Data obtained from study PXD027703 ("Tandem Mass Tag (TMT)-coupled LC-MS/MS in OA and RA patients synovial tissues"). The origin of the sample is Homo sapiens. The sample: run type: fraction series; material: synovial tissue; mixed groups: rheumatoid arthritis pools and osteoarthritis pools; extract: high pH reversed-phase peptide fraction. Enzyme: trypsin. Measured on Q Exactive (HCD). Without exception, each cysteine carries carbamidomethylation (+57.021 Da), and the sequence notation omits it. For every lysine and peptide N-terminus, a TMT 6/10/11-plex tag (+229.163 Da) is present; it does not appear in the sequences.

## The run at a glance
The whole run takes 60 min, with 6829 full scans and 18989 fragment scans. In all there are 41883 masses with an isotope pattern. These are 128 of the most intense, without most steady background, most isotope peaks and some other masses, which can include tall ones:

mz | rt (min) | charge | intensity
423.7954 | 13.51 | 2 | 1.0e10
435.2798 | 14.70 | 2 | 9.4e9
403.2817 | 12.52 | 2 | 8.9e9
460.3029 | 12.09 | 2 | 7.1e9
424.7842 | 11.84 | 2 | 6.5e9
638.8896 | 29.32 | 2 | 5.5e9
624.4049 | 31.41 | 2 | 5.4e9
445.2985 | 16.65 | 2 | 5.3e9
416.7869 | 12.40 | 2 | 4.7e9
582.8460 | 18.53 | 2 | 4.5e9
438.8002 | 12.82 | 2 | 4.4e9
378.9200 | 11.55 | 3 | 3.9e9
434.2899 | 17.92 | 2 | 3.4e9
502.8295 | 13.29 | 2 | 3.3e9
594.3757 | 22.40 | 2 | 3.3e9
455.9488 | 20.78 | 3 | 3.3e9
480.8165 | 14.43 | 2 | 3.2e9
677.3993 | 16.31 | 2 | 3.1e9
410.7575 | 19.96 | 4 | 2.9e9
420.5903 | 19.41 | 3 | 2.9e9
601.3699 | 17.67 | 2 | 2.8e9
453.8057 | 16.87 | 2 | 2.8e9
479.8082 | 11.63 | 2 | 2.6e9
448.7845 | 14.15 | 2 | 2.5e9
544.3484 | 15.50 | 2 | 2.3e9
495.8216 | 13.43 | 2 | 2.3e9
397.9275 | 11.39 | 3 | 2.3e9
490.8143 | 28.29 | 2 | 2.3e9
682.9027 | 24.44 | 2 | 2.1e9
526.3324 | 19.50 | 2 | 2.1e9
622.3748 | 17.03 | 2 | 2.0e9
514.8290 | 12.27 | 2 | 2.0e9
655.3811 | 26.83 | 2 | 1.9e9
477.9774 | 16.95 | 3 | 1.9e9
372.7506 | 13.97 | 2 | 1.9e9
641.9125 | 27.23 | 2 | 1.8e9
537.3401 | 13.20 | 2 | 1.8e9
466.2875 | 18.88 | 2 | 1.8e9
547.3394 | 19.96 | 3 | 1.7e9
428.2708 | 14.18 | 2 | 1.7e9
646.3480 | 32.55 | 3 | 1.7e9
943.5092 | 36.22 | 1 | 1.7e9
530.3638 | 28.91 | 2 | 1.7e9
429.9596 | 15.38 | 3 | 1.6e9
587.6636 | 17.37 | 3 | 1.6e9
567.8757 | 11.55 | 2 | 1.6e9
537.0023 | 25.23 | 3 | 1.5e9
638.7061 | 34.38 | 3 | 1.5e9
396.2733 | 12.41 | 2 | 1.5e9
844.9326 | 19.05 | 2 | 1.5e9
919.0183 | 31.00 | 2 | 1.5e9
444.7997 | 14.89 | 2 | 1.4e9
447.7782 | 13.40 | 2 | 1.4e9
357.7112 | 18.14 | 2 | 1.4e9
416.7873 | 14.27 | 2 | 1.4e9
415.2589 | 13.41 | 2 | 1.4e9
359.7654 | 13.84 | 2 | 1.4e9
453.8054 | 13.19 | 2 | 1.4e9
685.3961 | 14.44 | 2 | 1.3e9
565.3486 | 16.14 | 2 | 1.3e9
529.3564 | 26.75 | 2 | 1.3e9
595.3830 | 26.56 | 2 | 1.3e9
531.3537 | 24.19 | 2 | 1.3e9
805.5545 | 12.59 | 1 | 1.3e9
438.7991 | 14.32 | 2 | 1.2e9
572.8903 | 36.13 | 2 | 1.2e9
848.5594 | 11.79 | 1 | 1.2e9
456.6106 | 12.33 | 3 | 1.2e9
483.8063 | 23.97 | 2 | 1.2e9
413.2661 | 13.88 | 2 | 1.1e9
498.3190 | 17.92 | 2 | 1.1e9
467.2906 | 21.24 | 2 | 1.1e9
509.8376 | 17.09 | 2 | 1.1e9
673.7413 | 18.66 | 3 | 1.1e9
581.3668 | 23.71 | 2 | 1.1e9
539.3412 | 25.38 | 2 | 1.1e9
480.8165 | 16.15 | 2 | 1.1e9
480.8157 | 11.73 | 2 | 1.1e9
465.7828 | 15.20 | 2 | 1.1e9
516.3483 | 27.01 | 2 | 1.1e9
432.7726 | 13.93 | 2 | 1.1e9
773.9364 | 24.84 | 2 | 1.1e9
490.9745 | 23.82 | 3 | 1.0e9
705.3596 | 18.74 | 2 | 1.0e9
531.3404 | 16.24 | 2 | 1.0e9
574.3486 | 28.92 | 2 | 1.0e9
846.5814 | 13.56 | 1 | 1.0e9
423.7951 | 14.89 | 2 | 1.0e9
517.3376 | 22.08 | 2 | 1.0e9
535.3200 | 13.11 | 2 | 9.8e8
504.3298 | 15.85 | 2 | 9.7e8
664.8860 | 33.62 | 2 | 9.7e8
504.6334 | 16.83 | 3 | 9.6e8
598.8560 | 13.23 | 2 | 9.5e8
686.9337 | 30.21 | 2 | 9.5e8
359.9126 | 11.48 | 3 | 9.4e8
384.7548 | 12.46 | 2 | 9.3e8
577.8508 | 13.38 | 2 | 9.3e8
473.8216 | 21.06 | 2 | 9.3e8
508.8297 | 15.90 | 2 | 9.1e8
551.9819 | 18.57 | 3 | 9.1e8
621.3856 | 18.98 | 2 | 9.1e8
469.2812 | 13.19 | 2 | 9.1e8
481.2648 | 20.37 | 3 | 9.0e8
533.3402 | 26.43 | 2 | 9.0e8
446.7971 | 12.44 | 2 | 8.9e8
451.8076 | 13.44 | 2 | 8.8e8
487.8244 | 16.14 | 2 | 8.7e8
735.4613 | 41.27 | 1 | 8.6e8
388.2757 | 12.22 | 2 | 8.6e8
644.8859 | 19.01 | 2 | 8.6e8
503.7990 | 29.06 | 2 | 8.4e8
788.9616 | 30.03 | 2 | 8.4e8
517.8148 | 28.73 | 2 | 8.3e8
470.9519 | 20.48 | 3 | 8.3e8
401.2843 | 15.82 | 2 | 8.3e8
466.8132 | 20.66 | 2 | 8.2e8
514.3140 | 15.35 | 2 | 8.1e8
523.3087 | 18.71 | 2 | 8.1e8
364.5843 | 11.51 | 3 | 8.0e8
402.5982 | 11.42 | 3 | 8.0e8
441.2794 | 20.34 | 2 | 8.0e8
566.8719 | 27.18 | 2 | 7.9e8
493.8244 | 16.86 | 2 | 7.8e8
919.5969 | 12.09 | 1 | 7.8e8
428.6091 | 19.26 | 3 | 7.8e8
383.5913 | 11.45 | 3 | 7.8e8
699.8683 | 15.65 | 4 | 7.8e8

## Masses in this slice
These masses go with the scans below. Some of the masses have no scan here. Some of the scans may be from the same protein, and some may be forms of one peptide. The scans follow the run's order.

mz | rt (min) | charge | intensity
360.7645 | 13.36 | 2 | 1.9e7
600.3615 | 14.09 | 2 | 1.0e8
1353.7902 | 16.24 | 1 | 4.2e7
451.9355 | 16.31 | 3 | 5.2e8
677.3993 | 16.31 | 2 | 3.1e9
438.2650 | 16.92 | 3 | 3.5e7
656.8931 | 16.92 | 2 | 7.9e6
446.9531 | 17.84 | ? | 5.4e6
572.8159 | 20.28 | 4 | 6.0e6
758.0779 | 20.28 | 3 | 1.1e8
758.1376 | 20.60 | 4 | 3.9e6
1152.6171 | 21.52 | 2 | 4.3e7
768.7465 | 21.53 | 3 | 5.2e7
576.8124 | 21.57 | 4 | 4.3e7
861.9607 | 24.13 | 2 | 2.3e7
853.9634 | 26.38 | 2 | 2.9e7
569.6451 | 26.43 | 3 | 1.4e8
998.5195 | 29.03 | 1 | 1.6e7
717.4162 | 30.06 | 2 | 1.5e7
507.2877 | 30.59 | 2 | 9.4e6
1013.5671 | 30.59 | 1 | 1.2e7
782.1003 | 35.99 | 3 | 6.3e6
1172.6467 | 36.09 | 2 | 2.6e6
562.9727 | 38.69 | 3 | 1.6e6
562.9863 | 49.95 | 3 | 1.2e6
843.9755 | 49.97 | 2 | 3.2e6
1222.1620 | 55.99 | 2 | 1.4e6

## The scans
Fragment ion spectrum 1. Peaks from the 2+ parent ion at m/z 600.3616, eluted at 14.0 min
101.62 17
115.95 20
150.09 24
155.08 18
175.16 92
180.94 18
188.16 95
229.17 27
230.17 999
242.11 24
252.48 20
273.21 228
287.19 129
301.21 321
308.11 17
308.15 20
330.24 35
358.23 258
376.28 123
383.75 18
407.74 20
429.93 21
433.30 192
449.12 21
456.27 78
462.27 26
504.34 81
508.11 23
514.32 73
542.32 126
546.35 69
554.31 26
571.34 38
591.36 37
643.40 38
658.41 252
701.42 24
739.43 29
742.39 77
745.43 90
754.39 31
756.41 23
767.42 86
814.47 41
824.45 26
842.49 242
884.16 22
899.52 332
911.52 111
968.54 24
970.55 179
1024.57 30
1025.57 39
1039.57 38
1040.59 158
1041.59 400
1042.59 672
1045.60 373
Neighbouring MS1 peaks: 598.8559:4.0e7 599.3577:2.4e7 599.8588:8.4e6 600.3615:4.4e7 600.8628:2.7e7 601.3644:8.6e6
Explained peaks: 376.28 is y1 +K | 433.30 is y2 +G | 504.34 is y3 +A | 658.41 is y5 +GP | 842.49 is y7 +PS | 899.52 is y8 +G | 301.21 is b1 +A | 358.23 is b2 +G | 824.45 is b8 | 273.21 is a1 | 330.24 is a2 | 591.36 is precursor-H2O^2+ | 242.11 is internal GPS | 230.17 is intact tag
Candidates, best first:
* AGPSGPAGK - 99%

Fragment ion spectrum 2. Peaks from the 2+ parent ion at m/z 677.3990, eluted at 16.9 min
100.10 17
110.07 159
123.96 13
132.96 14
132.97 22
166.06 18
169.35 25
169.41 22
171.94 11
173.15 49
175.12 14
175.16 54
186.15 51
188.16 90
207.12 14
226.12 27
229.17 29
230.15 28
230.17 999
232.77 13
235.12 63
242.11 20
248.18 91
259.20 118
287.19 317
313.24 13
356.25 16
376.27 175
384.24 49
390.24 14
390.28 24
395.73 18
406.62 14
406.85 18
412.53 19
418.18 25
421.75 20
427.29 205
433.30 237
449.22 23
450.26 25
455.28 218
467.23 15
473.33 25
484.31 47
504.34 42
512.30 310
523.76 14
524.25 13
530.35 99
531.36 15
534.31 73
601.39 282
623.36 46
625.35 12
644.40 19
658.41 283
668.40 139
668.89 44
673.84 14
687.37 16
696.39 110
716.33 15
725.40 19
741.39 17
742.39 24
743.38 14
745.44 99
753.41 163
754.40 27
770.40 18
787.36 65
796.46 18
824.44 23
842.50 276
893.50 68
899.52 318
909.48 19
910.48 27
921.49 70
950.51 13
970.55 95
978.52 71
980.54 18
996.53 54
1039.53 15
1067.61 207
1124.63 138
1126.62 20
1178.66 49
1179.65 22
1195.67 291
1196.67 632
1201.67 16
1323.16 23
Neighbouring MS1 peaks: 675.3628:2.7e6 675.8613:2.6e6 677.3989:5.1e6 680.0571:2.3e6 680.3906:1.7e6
Relative to scan 1, the neutral mass is about 154.07 Da heavier. Shared peaks include scan 1's y1, y2, y5, y7 and y8. Moved by the same mass: that scan's b1 to 455.28 (b3 here), b2 to 512.30 (b4 here), b8 to 978.52 (b10 here).
Explained peaks: 376.27 is y1 +K | 433.30 is y2 +G | 601.39 is y4 +PA | 658.41 is y5 +G | 745.44 is y6 +S | 842.50 is y7 +P | 421.75 is y7^2+ | 899.52 is y8 +G | 450.26 is y8^2+ | 970.55 is y9 +A | 1067.61 is y10 +P | 534.31 is y10^2+ | 287.19 is b1 +G | 384.24 is b2 +P | 455.28 is b3 +A | 512.30 is b4 +G | 696.39 is b6 +PS | 753.41 is b7 +G | 921.49 is b9 +PA | 978.52 is b10 +G | 259.20 is a1 | 356.25 is a2 | 427.29 is a3 | 484.31 is a4 | 668.40 is precursor-H2O^2+ | 668.89 is precursor-NH3^2+ | 226.12 is internal PAG | 242.11 is internal GPS | 467.23 is internal PAGPSG | 230.17 is intact tag
Candidates, best first:
* GPAGPSGPAGK - 99%

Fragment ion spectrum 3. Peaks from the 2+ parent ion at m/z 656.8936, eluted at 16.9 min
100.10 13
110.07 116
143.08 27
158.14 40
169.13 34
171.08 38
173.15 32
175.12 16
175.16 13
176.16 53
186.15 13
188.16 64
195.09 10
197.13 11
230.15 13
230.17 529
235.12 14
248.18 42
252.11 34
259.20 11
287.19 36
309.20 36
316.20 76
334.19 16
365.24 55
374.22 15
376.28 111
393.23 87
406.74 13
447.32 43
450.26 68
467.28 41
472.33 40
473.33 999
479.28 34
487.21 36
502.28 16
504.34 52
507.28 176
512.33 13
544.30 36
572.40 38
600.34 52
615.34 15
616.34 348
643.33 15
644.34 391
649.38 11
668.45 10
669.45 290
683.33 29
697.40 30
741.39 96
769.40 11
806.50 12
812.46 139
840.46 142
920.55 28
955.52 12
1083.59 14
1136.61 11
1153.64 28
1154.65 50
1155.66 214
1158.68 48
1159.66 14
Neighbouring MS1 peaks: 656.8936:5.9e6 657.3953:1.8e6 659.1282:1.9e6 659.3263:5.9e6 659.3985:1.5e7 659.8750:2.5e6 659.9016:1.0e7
Explained peaks: 376.28 is y1 +K | 473.33 is y2 +P | 572.40 is y3 +V | 669.45 is y4 +P | 806.50 is y5 +H | 920.55 is y7 +GG | 393.23 is b1 +Y | 450.26 is b2 +G | 507.28 is b3 +G | 644.34 is b4 +H | 741.39 is b5 +P | 840.46 is b6 +V | 365.24 is a1 | 479.28 is a3 | 616.34 is a4 | 812.46 is a6 | 169.13 is internal PV-CO | 195.09 is internal GH | 197.13 is internal PV | 235.12 is internal HP | 252.11 is internal GGH | 334.19 is internal HPV | 110.07 is immonium H | 230.17 is intact tag
Candidates, best first:
* YGGHPVPK - 99%

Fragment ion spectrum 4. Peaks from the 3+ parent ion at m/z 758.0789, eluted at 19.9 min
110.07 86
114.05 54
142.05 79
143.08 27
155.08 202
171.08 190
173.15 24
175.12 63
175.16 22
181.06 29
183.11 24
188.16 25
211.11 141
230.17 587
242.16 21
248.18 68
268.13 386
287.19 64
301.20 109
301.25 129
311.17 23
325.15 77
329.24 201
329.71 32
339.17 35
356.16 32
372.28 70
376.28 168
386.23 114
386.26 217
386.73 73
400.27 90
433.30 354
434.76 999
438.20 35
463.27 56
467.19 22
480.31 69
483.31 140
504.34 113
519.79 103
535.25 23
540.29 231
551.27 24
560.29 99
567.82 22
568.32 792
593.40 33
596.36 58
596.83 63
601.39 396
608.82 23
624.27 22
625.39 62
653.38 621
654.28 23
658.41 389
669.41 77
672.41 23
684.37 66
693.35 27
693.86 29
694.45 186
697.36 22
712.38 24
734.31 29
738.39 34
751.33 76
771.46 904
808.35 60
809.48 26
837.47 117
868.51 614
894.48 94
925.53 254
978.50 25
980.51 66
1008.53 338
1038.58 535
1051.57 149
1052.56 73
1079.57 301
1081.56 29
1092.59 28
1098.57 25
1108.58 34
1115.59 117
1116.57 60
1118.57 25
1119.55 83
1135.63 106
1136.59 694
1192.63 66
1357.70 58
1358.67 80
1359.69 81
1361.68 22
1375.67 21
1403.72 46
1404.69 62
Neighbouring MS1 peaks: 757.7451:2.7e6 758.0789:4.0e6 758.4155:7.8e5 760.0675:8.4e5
Explained peaks: 376.28 is y1 +K | 433.30 is y2 +G | 504.34 is y3 +A | 601.39 is y4 +P | 301.20 is y4^2+ | 658.41 is y5 +G | 329.71 is y5^2+ | 771.46 is y6 +P[Oxidation] | 868.51 is y7 +P | 434.76 is y7^2+ | 925.53 is y8 +G | 463.27 is y8^2+ | 1038.58 is y9 +P[Oxidation] | 519.79 is y9^2+ | 1135.63 is y10 +P | 568.32 is y10^2+ | 596.83 is y11^2+ +G | 894.48 is y18^2+ | 143.08 is internal P[Oxidation]G-CO | 155.08 is internal GP | 171.08 is internal P[Oxidation]G | 183.11 is internal PP[Oxidation]-CO | 211.11 is internal PP[Oxidation] | 268.13 is internal GPP[Oxidation] | 325.15 is internal GPP[Oxidation]G | 339.17 is internal PGPS | 438.20 is internal P[Oxidation]GPP[Oxidation]G | 535.25 is internal PP[Oxidation]GPP[Oxidation]G | 230.17 is intact tag
Candidates, best first:
* TGPPGPSGISGPP[Oxidation]GPP[Oxidation]GPAGK - 90%

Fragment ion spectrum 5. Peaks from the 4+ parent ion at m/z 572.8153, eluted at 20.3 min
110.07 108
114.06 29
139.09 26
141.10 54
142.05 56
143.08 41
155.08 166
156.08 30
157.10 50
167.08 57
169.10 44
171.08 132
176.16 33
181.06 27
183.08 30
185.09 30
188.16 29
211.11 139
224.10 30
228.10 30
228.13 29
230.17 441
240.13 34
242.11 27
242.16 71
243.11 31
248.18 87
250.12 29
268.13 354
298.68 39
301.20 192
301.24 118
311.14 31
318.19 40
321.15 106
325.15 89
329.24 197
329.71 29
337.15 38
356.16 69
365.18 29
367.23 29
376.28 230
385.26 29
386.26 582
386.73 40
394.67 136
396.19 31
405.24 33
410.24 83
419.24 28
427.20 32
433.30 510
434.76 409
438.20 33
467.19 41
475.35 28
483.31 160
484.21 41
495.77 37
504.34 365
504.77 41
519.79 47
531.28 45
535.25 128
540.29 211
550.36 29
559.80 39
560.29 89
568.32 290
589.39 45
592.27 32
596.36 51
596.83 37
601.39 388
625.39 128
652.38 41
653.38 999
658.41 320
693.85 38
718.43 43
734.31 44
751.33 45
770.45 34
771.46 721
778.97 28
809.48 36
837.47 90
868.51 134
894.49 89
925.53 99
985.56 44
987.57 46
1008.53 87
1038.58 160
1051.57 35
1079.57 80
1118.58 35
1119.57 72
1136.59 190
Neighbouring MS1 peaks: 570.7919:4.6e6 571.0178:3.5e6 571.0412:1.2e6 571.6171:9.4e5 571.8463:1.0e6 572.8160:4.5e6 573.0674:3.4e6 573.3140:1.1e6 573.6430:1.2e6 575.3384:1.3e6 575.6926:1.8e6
Relative to scan 4, this peptide measures about 16.02 Da heavier. Shared peaks include scan 4's y6, y7, y7^2+, y8, y9, y9^2+, y10^2+ and y11^2+.
Explained peaks: 376.28 is y1 +K | 433.30 is y2 +G | 504.34 is y3 +A | 601.39 is y4 +P | 301.20 is y4^2+ | 658.41 is y5 +G | 329.71 is y5^2+ | 771.46 is y6 +P[Oxidation] | 868.51 is y7 +P | 434.76 is y7^2+ | 925.53 is y8 +G | 1038.58 is y9 +P[Oxidation] | 519.79 is y9^2+ | 568.32 is y10^2+ +P | 596.83 is y11^2+ +G | 224.10 is internal GPS-H2O | 242.11 is internal GPS | 268.13 is internal GPP[Oxidation] | 325.15 is internal GPP[Oxidation]G | 365.18 is internal PP[Oxidation]GP | 396.19 is internal P[Oxidation]GPAG | 438.20 is internal P[Oxidation]GPP[Oxidation]G | 535.25 is internal PP[Oxidation]GPP[Oxidation]G | 230.17 is intact tag
Candidates, best first:
* TGPP[Oxidation]GPSGISGPP[Oxidation]GPP[Oxidation]GPAGK - 65%
* another sequence or form - 35%

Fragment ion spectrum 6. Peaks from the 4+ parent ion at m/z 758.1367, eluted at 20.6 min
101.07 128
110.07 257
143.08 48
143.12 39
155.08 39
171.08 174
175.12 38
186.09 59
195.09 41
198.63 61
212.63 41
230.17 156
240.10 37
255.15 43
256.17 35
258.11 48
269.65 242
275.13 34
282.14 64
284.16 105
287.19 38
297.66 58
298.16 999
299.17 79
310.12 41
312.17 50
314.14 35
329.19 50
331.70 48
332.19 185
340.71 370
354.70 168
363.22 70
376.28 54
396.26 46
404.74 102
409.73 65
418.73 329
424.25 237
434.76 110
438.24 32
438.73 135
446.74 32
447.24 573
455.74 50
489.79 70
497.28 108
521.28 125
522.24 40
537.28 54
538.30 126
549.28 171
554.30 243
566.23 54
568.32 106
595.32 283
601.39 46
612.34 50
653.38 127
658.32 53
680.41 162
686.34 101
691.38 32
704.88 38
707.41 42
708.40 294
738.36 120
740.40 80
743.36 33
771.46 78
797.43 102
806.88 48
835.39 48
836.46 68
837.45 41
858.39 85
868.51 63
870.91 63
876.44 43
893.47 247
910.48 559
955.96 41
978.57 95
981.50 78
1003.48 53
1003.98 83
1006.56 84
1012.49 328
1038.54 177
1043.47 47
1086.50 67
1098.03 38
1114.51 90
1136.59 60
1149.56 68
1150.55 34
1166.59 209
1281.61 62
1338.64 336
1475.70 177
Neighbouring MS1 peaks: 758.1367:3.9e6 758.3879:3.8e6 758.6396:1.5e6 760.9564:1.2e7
Explained peaks: 175.12 is y1 +R | 329.19 is y3 +GP | 497.28 is y5 +PA | 554.30 is y6 +G | 653.38 is y7 +V | 740.40 is y8 +S | 797.43 is y9 +G | 910.48 is y10 +P[Oxidation] | 455.74 is y10^2+ | 981.50 is y11 +A | 1038.54 is y12 +G | 1166.59 is y13 +Q | 1281.61 is y14 +D | 1338.64 is y15 +G | 1475.70 is y16 +H | 738.36 is y16^2+ | 806.88 is y17^2+ +H | 835.39 is y18^2+ +G | 870.91 is y19^2+ +A | 955.96 is y21^2+ +GI | 1012.49 is y22^2+ +P[Oxidation] | 287.19 is b1 +G | 424.25 is b2 +H | 212.63 is b2^2+ | 538.30 is b3 +N | 269.65 is b3^2+ | 595.32 is b4 +G | 298.16 is b4^2+ | 708.40 is b5 +L | 354.70 is b5^2+ | 836.46 is b6 +Q | 418.73 is b6^2+ | 893.47 is b7 +G | 447.24 is b7^2+ | 1006.56 is b8 +L | 255.15 is y2-NH3 | 312.17 is y3-NH3 | 537.28 is y6-NH3 | 446.74 is y10-H2O^2+ | 1149.56 is y13-NH3 | 1003.48 is y22-H2O^2+ | 1003.98 is y22-NH3^2+ | 691.38 is b5-NH3 | 409.73 is b6-H2O^2+ | 876.44 is b7-NH3 | 438.24 is b7-H2O^2+ | 438.73 is b7-NH3^2+ | 837.45 is b15-H2O^2+ | 396.26 is a2 | 680.41 is a5 | 978.57 is a8 | 143.08 is internal P[Oxidation]G-CO | 155.08 is internal GP | 171.08 is internal P[Oxidation]G | 186.09 is internal QG | 195.09 is internal GH | 240.10 is internal P[Oxidation]GS-H2O | 258.11 is internal P[Oxidation]GS | 275.13 is internal HH | 284.16 is internal GLP[Oxidation] | 310.12 is internal HGD | 549.28 is internal P[Oxidation]GIAGH | 101.07 is immonium Q | 110.07 is immonium H | 230.17 is intact tag
Candidates, best first:
* GHNGLQGLP[Oxidation]GIAGHHGDQGAP[Oxidation]GSVGPAGPR - 90%

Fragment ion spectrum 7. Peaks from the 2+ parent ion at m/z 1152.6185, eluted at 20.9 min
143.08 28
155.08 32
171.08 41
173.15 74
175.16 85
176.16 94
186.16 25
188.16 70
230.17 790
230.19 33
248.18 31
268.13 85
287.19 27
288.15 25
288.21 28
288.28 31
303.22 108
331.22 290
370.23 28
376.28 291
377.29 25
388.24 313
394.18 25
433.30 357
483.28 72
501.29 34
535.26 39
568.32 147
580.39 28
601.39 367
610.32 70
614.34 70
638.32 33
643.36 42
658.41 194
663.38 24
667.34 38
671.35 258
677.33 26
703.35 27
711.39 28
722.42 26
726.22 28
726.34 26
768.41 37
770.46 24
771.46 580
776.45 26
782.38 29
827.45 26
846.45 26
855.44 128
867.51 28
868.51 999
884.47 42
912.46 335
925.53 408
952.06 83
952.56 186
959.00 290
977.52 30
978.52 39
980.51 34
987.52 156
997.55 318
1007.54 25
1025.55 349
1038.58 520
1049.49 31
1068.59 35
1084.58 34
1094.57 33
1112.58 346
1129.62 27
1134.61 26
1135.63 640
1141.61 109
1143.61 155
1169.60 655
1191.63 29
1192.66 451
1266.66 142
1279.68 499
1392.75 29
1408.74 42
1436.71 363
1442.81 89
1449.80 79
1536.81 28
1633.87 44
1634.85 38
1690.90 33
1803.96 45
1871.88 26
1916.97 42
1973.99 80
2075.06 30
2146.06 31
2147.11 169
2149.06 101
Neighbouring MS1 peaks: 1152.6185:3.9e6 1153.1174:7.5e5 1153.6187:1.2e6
Compared with scan 4, the neutral mass is about 32.01 Da heavier. The peaks in common include scan 4's y4, y5, y6, y7, y8, y9, y10 and y10^2+.
Explained peaks: 376.28 is y1 +K | 433.30 is y2 +G | 601.39 is y4 +PA | 658.41 is y5 +G | 771.46 is y6 +P[Oxidation] | 868.51 is y7 +P | 925.53 is y8 +G | 1038.58 is y9 +P[Oxidation] | 1135.63 is y10 +P | 568.32 is y10^2+ | 1192.66 is y11 +G | 1279.68 is y12 +S | 1392.75 is y13 +I | 1449.80 is y14 +G | 1536.81 is y15 +S | 1633.87 is y16 +P | 1690.90 is y17 +G | 1803.96 is y18 +P[Oxidation] | 1916.97 is y19 +P[Oxidation] | 959.00 is y19^2+ | 1973.99 is y20 +G | 987.52 is y20^2+ | 331.22 is b1 +T | 388.24 is b2 +G | 501.29 is b3 +P[Oxidation] | 614.34 is b4 +P[Oxidation] | 671.35 is b5 +G | 768.41 is b6 +P | 855.44 is b7 +S | 912.46 is b8 +G | 1025.55 is b9 +I | 1112.58 is b10 +S | 1169.60 is b11 +G | 1266.66 is b12 +P | 1436.71 is b14 +P[Oxidation]G | 978.52 is y20-H2O^2+ | 370.23 is b2-H2O | 483.28 is b3-H2O | 1007.54 is b9-H2O | 1094.57 is b10-H2O | 303.22 is a1 | 643.36 is a5 | 827.45 is a7 | 884.47 is a8 | 997.55 is a9 | 1084.58 is a10 | 1141.61 is a11 | 1143.61 is precursor-H2O^2+ | 143.08 is internal GP[Oxidation]-CO | 155.08 is internal GP | 171.08 is internal GP[Oxidation] | 268.13 is internal P[Oxidation]GP | 230.17 is intact tag
Candidates, best first:
* TGP[Oxidation]P[Oxidation]GPSGISGPP[Oxidation]GPP[Oxidation]GPAGK - 90%

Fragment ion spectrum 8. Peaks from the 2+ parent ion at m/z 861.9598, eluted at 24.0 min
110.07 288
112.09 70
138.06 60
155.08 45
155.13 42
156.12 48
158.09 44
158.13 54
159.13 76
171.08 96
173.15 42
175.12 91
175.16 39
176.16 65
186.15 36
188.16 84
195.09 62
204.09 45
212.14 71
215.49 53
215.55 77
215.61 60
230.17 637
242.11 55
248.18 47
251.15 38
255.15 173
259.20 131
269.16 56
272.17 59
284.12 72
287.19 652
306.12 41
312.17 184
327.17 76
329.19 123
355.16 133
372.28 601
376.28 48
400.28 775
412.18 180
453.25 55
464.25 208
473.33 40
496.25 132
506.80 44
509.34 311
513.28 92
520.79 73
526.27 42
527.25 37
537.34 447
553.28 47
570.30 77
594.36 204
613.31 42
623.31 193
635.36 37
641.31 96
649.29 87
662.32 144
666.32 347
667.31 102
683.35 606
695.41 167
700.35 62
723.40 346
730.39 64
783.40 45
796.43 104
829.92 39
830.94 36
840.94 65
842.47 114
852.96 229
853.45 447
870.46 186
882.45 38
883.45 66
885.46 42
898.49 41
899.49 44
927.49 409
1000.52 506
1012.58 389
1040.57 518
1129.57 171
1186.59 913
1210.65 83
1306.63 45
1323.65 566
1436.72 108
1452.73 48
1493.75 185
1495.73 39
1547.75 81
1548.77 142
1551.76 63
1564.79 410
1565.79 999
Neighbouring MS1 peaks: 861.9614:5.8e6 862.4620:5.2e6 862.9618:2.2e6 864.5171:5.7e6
Explained peaks: 175.12 is y1 +R | 272.17 is y2 +P | 329.19 is y3 +G | 513.28 is y5 +P[Oxidation]A | 570.30 is y6 +G | 683.35 is y7 +P[Oxidation] | 796.43 is y8 +L | 853.45 is y9 +G | 1000.52 is y10 +F | 1129.57 is y11 +E | 1186.59 is y12 +G | 1323.65 is y13 +H | 662.32 is y13^2+ | 1436.72 is y14 +L | 287.19 is b1 +G | 400.28 is b2 +L | 537.34 is b3 +H | 594.36 is b4 +G | 723.40 is b5 +E | 870.46 is b6 +F | 927.49 is b7 +G | 464.25 is b7^2+ | 1040.57 is b8 +L | 520.79 is b8^2+ | 1210.65 is b10 +P[Oxidation]G | 158.09 is y1-NH3 | 255.15 is y2-NH3 | 312.17 is y3-NH3 | 496.25 is y5-NH3 | 553.28 is y6-NH3 | 666.32 is y7-NH3 | 1306.63 is y13-NH3 | 259.20 is a1 | 372.28 is a2 | 509.34 is a3 | 695.41 is a5 | 842.47 is a6 | 1012.58 is a8 | 852.96 is precursor-H2O^2+ | 155.08 is internal GP | 171.08 is internal P[Oxidation]G | 195.09 is internal HG | 242.11 is internal GP[Oxidation]A | 251.15 is internal LH | 284.12 is internal P[Oxidation]GP[Oxidation] | 355.16 is internal P[Oxidation]GP[Oxidation]A | 412.18 is internal P[Oxidation]GP[Oxidation]AG | 110.07 is immonium H | 112.09 is immonium R-NH3 | 230.17 is intact tag
Candidates, best first:
* GLHGEFGLP[Oxidation]GP[Oxidation]AGPR - 75%
* another sequence or form - 25%

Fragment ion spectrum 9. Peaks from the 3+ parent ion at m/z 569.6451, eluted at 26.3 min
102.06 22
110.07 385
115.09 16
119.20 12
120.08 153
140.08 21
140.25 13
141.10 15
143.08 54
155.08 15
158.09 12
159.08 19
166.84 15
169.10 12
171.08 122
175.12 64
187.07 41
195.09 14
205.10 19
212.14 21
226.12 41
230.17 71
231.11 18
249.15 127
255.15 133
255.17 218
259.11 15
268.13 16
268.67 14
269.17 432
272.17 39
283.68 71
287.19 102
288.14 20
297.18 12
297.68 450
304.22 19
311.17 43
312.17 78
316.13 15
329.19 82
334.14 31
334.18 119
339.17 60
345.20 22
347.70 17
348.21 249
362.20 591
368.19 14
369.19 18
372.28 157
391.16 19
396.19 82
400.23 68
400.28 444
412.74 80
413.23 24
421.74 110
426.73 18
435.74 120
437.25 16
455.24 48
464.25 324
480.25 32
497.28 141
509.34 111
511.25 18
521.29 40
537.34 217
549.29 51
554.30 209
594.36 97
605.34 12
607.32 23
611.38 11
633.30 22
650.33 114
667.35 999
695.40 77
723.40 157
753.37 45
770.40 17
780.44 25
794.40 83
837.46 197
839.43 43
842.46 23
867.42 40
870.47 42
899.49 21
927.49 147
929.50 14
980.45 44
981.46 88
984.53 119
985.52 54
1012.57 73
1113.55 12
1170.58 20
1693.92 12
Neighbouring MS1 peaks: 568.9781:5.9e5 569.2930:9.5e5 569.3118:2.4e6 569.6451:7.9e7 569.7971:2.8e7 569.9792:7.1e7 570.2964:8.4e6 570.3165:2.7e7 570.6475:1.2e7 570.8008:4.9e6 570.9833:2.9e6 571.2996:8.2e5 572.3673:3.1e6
Explained peaks: 175.12 is y1 +R | 272.17 is y2 +P | 329.19 is y3 +G | 400.23 is y4 +A | 497.28 is y5 +P | 249.15 is y5^2+ | 554.30 is y6 +G | 667.35 is y7 +P[Oxidation] | 334.18 is y7^2+ | 780.44 is y8 +L | 837.46 is y9 +G | 984.53 is y10 +F | 287.19 is b1 +G | 400.28 is b2 +L | 537.34 is b3 +H | 269.17 is b3^2+ | 594.36 is b4 +G | 297.68 is b4^2+ | 723.40 is b5 +E | 362.20 is b5^2+ | 870.47 is b6 +F | 435.74 is b6^2+ | 927.49 is b7 +G | 464.25 is b7^2+ | 158.09 is y1-NH3 | 255.15 is y2-NH3 | 312.17 is y3-NH3 | 480.25 is y5-NH3 | 650.33 is y7-NH3 | 426.73 is b6-H2O^2+ | 455.24 is b7-H2O^2+ | 372.28 is a2 | 509.34 is a3 | 695.40 is a5 | 899.49 is a7 | 141.10 is internal PA-CO | 143.08 is internal P[Oxidation]G-CO | 155.08 is internal GP | 159.08 is internal GE-CO | 169.10 is internal PA | 171.08 is internal P[Oxidation]G | 187.07 is internal GE | 195.09 is internal HG | 205.10 is internal FG | 226.12 is internal GPA | 268.13 is internal P[Oxidation]GP | 316.13 is internal GEF-H2O | 334.14 is internal GEF | 339.17 is internal P[Oxidation]GPA | 391.16 is internal GEFG | 396.19 is internal P[Oxidation]GPAG | 102.06 is immonium E | 110.07 is immonium H | 120.08 is immonium F | 230.17 is intact tag
Candidates, best first:
* GLHGEFGLP[Oxidation]GPAGPR - 90%

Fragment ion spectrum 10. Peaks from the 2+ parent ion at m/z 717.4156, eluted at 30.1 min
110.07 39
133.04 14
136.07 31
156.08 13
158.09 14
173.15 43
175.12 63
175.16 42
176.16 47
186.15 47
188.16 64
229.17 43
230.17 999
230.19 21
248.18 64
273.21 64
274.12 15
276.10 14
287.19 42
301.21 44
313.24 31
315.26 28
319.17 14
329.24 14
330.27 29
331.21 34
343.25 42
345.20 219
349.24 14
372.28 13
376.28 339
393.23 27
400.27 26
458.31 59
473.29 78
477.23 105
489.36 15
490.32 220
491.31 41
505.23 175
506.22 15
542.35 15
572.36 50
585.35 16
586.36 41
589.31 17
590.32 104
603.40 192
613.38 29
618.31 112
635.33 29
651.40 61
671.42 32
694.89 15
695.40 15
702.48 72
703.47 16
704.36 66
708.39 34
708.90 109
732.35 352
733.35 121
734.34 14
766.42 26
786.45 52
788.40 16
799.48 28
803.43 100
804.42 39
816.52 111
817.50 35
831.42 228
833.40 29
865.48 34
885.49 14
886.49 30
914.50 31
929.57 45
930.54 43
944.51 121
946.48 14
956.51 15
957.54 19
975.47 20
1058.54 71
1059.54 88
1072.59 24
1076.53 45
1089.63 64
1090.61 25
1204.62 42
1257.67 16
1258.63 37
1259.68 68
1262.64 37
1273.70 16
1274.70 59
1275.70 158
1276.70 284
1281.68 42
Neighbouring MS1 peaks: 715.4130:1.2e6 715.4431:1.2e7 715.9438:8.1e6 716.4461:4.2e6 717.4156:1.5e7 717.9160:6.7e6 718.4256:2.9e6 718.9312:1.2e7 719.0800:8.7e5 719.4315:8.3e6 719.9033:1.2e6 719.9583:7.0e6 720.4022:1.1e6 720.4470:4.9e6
Explained peaks: 376.28 is y1 +K | 490.32 is y2 +N | 603.40 is y3 +L | 702.48 is y4 +V | 816.52 is y5 +N | 1089.63 is y7 +CL | 345.20 is b1 +D | 505.23 is b2 +C | 618.31 is b3 +L | 732.35 is b4 +N | 831.42 is b5 +V | 944.51 is b6 +L | 1058.54 is b7 +N | 473.29 is y2-NH3 | 1072.59 is y7-NH3 | 477.23 is a2 | 590.32 is a3 | 704.36 is a4 | 803.43 is a5 | 708.90 is precursor-NH3^2+ | 133.04 is immonium C(cam) | 230.17 is intact tag | 1059.54 is b7 isotope
Candidates, best first:
* DCLNVLNK - 99%

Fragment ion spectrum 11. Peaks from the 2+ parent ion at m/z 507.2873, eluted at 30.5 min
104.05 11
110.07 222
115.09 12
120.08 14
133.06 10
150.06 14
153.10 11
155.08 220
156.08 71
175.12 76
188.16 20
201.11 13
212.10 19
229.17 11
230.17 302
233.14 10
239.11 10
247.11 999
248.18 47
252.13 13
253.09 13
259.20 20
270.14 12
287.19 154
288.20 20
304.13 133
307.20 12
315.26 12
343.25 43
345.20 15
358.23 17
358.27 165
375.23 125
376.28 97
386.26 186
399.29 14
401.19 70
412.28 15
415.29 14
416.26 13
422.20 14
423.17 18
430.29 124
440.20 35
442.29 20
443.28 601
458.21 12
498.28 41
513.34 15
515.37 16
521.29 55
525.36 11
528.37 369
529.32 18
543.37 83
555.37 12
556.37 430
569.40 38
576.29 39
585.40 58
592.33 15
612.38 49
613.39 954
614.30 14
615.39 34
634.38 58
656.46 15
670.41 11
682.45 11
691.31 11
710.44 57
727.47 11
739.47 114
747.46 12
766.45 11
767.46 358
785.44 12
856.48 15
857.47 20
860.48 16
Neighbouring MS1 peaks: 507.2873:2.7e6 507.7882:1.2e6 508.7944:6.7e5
Explained peaks: 150.06 is y1 +M | 247.11 is y2 +P | 304.13 is y3 +G | 401.19 is y4 +P | 458.21 is y5 +G | 287.19 is b1 +G | 386.26 is b2 +V | 443.28 is b3 +G | 556.37 is b4 +L | 613.39 is b5 +G | 710.44 is b6 +P | 767.46 is b7 +G | 259.20 is a1 | 358.27 is a2 | 415.29 is a3 | 528.37 is a4 | 585.40 is a5 | 682.45 is a6 | 739.47 is a7 | 498.28 is precursor-H2O^2+ | 155.08 is internal GP | 212.10 is internal GPG | 252.13 is internal PGP | 104.05 is immonium M | 230.17 is intact tag
Candidates, best first:
* GVGLGPGPM - 99%

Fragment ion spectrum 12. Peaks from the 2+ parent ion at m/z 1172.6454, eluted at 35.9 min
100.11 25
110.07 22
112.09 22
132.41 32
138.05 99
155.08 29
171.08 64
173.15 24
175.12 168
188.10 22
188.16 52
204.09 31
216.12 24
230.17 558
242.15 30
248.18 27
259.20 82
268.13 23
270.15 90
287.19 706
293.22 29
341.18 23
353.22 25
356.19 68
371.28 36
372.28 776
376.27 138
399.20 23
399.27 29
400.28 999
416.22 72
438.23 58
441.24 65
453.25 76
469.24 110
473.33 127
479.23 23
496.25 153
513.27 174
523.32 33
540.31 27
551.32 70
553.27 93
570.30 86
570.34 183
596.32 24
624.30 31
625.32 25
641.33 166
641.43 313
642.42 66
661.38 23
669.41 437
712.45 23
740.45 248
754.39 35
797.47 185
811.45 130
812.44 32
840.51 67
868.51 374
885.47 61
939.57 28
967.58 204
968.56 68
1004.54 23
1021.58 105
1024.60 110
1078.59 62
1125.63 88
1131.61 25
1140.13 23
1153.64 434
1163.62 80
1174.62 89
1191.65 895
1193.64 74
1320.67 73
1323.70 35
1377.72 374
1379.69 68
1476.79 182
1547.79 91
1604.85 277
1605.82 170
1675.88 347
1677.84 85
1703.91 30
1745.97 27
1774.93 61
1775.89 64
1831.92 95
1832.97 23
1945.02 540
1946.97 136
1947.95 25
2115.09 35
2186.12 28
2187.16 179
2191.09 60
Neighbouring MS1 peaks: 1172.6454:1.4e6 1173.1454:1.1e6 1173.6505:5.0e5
Explained peaks: 175.12 is y1 +R | 416.22 is y4 +P[Oxidation]GA | 513.27 is y5 +P | 570.30 is y6 +G | 641.33 is y7 +A | 811.45 is y9 +GI | 1021.58 is y11 +PL | 1078.59 is y12 +G | 1191.65 is y13 +P[Oxidation] | 596.32 is y13^2+ | 1320.67 is y14 +E | 1377.72 is y15 +G | 1476.79 is y16 +V | 1547.79 is y17 +A | 1604.85 is y18 +G | 1675.88 is y19 +A | 1774.93 is y20 +V | 1945.02 is y22 +P[Oxidation]G | 287.19 is b1 +G | 400.28 is b2 +L | 570.34 is b4 +P[Oxidation]G | 669.41 is b5 +V | 740.45 is b6 +A | 797.47 is b7 +G | 868.51 is b8 +A | 967.58 is b9 +V | 1024.60 is b10 +G | 1153.64 is b11 +E | 1323.70 is b13 +P[Oxidation]G | 399.20 is y4-NH3 | 496.25 is y5-NH3 | 553.27 is y6-NH3 | 624.30 is y7-NH3 | 1004.54 is y11-NH3 | 1174.62 is y13-NH3 | 259.20 is a1 | 372.28 is a2 | 712.45 is a6 | 1163.62 is precursor-H2O^2+ | 155.08 is internal GP | 171.08 is internal P[Oxidation]G | 242.15 is internal GIA | 268.13 is internal P[Oxidation]GP | 270.15 is internal P[Oxidation]GV | 341.18 is internal P[Oxidation]GVA | 438.23 is internal P[Oxidation]GPLG | 469.24 is internal P[Oxidation]GVAGA | 551.32 is internal P[Oxidation]GPLGI | 112.09 is immonium R-NH3 | 230.17 is intact tag
Candidates, best first:
* GLP[Oxidation]GVAGAVGEP[Oxidation]GPLGIAGPP[Oxidation]GAR - 75%
* another sequence or form - 25%

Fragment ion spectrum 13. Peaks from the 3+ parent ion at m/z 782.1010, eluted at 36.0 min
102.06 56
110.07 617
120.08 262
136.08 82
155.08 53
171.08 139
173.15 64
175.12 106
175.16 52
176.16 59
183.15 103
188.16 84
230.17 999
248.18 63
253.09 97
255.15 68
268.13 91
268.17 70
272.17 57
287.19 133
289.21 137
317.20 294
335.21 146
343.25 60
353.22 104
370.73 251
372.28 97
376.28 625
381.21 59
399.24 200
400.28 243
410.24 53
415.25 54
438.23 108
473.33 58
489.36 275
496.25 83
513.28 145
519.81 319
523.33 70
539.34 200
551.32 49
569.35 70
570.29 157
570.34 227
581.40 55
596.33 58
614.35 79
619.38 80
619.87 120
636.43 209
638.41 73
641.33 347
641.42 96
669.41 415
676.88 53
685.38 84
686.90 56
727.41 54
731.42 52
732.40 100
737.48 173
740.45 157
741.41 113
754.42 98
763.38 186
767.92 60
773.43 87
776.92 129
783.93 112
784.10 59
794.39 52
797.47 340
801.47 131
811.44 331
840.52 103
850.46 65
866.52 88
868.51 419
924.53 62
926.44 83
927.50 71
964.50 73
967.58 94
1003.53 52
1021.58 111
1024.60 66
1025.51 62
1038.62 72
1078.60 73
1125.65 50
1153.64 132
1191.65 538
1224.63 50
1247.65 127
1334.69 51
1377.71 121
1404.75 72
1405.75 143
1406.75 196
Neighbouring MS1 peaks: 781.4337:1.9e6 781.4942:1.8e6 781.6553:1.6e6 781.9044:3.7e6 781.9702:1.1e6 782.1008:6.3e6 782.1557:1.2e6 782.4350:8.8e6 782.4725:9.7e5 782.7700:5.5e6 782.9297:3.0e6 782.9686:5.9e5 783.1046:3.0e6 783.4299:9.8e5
Explained peaks: 175.12 is y1 +R | 513.28 is y5 | 641.33 is y7 +AG | 754.42 is y8 +I | 811.44 is y9 +G | 924.53 is y10 +L | 1021.58 is y11 +P | 1078.60 is y12 +G | 1191.65 is y13 +P[Oxidation] | 596.33 is y13^2+ | 1377.71 is y15 +GE | 287.19 is b1 +G | 400.28 is b2 +L | 570.34 is b4 +P[Oxidation]G | 669.41 is b5 +V | 740.45 is b6 +A | 797.47 is b7 +G | 868.51 is b8 +A | 967.58 is b9 +V | 1024.60 is b10 +G | 1153.64 is b11 +E | 496.25 is y5-NH3 | 964.50 is y22-NH3^2+ | 372.28 is a2 | 641.42 is a5 | 840.52 is a8 | 1125.65 is a11 | 268.13 is internal P[Oxidation]GP | 268.17 is internal GPL | 381.21 is internal P[Oxidation]GPL | 438.23 is internal P[Oxidation]GPLG | 551.32 is internal P[Oxidation]GPLGI | 102.06 is immonium E | 230.17 is intact tag
Candidates, best first:
* GLP[Oxidation]GVAGAVGEP[Oxidation]GPLGIAGPP[Oxidation]GAR - 70%
* another sequence or form - 30%

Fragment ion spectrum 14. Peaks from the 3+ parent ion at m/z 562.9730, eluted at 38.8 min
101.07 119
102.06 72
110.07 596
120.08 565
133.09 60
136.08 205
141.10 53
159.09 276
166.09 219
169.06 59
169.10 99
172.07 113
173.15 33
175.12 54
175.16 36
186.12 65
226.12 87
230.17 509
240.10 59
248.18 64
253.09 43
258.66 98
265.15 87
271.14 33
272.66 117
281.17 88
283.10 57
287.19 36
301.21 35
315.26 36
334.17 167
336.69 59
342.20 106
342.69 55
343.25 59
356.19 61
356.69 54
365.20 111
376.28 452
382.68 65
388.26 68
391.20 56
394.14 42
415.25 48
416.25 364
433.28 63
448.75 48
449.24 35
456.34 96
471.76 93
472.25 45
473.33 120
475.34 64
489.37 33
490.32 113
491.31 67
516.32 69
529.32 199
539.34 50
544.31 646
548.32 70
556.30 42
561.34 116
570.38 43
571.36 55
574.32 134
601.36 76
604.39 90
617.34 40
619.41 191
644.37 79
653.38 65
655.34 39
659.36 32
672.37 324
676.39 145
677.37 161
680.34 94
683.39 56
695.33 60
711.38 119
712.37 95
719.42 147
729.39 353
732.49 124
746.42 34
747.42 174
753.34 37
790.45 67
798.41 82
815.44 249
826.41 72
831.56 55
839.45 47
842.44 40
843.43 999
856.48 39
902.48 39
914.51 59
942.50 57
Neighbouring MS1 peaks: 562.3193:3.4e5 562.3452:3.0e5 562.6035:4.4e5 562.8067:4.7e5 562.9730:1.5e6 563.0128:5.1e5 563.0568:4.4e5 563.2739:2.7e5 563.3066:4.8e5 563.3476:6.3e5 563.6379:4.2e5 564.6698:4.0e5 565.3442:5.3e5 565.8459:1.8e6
Explained peaks: 376.28 is y1 +K | 491.31 is y2 +D | 548.32 is y3 +G | 677.37 is y4 +E | 790.45 is y5 +I | 287.19 is b1 +G | 574.32 is b3 +WT | 711.38 is b4 +H | 356.19 is b4^2+ | 449.24 is b5^2+ +W | 659.36 is y4-H2O | 556.30 is b3-H2O | 683.39 is a4 | 102.06 is immonium E | 110.07 is immonium H | 159.09 is immonium W | 230.17 is intact tag
Candidates, best first:
* GWTHWIEGDK - 99%
Looks chimeric with: IIYIVHDEVK [z=3] - 456.34 is b2 | 475.34 is y2 | 604.39 is y3 | 719.42 is y4 | 732.49 is b4 | 831.56 is b5 | 856.48 is y5

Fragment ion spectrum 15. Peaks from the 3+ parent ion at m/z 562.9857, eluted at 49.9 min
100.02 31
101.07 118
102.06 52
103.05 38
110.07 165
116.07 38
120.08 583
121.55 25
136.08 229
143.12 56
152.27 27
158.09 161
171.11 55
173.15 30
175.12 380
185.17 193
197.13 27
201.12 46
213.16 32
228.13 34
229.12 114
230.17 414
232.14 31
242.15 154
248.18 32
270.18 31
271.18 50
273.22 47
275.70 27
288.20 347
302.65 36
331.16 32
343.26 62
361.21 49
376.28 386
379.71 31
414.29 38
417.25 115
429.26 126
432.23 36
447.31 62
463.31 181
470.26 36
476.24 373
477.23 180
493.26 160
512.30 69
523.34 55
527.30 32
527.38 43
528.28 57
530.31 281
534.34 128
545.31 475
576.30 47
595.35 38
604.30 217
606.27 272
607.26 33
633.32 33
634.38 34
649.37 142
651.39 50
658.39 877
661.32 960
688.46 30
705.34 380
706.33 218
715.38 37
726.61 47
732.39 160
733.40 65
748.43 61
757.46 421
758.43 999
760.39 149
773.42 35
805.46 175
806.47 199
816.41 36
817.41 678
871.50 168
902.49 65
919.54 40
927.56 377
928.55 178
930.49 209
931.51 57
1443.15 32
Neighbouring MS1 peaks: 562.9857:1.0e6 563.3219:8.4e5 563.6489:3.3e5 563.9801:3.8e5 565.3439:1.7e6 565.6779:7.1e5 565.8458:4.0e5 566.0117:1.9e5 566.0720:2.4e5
Explained peaks: 175.12 is y1 +R | 288.20 is y2 +L | 417.25 is y3 +E | 545.31 is y4 +Q | 658.39 is y5 +L | 757.46 is y6 +V | 927.56 is y8 +GL | 361.21 is b1 +M | 476.24 is b2 +D | 604.30 is b3 +Q | 661.32 is b4 +G | 760.39 is b5 +V | 817.41 is b6 +G | 930.49 is b7 +L | 158.09 is y1-NH3 | 271.18 is y2-NH3 | 528.28 is y4-NH3 | 576.30 is a3 | 902.49 is a7 | 143.12 is internal GL-CO | 171.11 is internal GL | 185.17 is internal LV-CO | 213.16 is internal LV | 242.15 is internal LQ | 270.18 is internal VGL | 101.07 is immonium Q | 102.06 is immonium E | 230.17 is intact tag
Candidates, best first:
* MDQGVGLVLQELR - 99%

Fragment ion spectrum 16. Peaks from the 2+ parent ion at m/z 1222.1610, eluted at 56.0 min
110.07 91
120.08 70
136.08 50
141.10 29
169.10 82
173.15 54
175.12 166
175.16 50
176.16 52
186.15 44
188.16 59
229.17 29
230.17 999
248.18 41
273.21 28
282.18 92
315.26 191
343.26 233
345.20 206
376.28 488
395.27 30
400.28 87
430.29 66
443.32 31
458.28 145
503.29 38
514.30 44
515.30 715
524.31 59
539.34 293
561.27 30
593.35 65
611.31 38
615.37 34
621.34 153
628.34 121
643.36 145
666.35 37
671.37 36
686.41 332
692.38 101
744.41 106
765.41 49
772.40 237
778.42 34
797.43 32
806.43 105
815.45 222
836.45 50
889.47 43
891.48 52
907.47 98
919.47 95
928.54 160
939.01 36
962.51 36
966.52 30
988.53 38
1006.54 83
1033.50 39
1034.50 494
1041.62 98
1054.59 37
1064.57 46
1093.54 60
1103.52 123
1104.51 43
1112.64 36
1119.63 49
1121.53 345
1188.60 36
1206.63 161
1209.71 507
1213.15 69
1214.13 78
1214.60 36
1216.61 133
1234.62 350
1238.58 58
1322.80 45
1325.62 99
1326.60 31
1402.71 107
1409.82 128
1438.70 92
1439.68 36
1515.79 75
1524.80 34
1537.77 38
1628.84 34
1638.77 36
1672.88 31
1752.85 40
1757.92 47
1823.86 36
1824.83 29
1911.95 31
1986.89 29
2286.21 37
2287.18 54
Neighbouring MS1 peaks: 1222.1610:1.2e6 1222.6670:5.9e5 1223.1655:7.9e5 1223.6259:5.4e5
Explained peaks: 376.28 is y1 +K | 539.34 is y2 +Y | 686.41 is y3 +F | 815.45 is y4 +E | 928.54 is y5 +L | 1041.62 is y6 +L | 1209.71 is y8 +PA | 1322.80 is y9 +L | 1409.82 is y10 +S | 343.26 is b1 +I | 400.28 is b2 +G | 515.30 is b3 +D | 643.36 is b4 +Q | 772.40 is b5 +E | 919.47 is b6 +F | 1034.50 is b7 +D | 1121.53 is b8 +S | 1234.62 is b9 +L | 1402.71 is b11 +PA | 1515.79 is b12 +L | 1757.92 is b14 +LE | 1103.52 is b8-H2O | 1104.51 is b8-NH3 | 1216.61 is b9-H2O | 315.26 is a1 | 615.37 is a4 | 744.41 is a5 | 891.48 is a6 | 1093.54 is a8 | 1206.63 is a9 | 1213.15 is precursor-H2O^2+ | 141.10 is internal PA-CO | 169.10 is internal PA | 282.18 is internal LPA | 395.27 is internal LPAL | 503.29 is internal LLEF | 524.31 is internal PALLE | 671.37 is internal PALLEF | 120.08 is immonium F | 136.08 is immonium Y | 230.17 is intact tag
Candidates, best first:
* IGDQEFDSLPALLEFYK - 99%

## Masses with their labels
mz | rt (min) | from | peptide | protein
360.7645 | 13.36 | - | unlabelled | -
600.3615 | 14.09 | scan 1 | AGPSGPAGK | COL1A2
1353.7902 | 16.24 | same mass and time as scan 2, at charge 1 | GPAGPSGPAGK | COL1A2
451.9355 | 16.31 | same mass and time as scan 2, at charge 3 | GPAGPSGPAGK | COL1A2
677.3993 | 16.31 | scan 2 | GPAGPSGPAGK | COL1A2
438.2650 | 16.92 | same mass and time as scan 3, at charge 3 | YGGHPVPK | FLNC
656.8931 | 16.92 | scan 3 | YGGHPVPK | FLNC
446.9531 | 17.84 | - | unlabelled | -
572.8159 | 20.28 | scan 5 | TGPP[Oxidation]GPSGISGPP[Oxidation]GPP[Oxidation]GPAGK (uncertain) | COL1A2, if the peptide is right
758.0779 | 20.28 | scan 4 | TGPPGPSGISGPP[Oxidation]GPP[Oxidation]GPAGK | COL1A2
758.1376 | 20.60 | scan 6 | GHNGLQGLP[Oxidation]GIAGHHGDQGAP[Oxidation]GSVGPAGPR | COL1A2
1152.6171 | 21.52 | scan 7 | TGP[Oxidation]P[Oxidation]GPSGISGPP[Oxidation]GPP[Oxidation]GPAGK | COL1A2
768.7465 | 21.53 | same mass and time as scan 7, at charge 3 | TGP[Oxidation]P[Oxidation]GPSGISGPP[Oxidation]GPP[Oxidation]GPAGK | COL1A2
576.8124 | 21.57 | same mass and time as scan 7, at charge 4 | TGP[Oxidation]P[Oxidation]GPSGISGPP[Oxidation]GPP[Oxidation]GPAGK | COL1A2
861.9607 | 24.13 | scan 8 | GLHGEFGLP[Oxidation]GP[Oxidation]AGPR (uncertain) | COL1A2, if the peptide is right
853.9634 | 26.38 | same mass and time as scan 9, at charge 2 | GLHGEFGLP[Oxidation]GPAGPR | COL1A2
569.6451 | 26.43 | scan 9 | GLHGEFGLP[Oxidation]GPAGPR | COL1A2
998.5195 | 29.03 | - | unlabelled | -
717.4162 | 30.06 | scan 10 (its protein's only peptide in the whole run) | DCLNVLNK | PFDN5 (rests on one peptide)
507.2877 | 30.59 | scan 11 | GVGLGPGPM | COL1A2
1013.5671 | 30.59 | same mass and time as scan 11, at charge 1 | GVGLGPGPM | COL1A2
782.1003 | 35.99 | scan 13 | GLP[Oxidation]GVAGAVGEP[Oxidation]GPLGIAGPP[Oxidation]GAR (uncertain) | COL1A2, if the peptide is right
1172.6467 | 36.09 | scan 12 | GLP[Oxidation]GVAGAVGEP[Oxidation]GPLGIAGPP[Oxidation]GAR (uncertain) | COL1A2, if the peptide is right
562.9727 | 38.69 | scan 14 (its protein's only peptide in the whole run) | GWTHWIEGDK | RBP7 (rests on one peptide)
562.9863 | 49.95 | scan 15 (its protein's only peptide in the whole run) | MDQGVGLVLQELR | SGSH (rests on one peptide)
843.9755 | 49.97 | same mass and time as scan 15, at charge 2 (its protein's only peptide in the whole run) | MDQGVGLVLQELR | SGSH (rests on one peptide)
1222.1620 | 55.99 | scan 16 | IGDQEFDSLPALLEFYK | CRK

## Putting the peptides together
- Scans 1, 2, 4, 6, 7, 9 and 11: 6 peptides of Collagen alpha-2(I) chain (COL1A2, P08123). These scans cover residues 85-93, 574-588, 795-815 and 1024-1064 of its 1366 residues. Scans 5, 8, 12 and 13 may belong here too.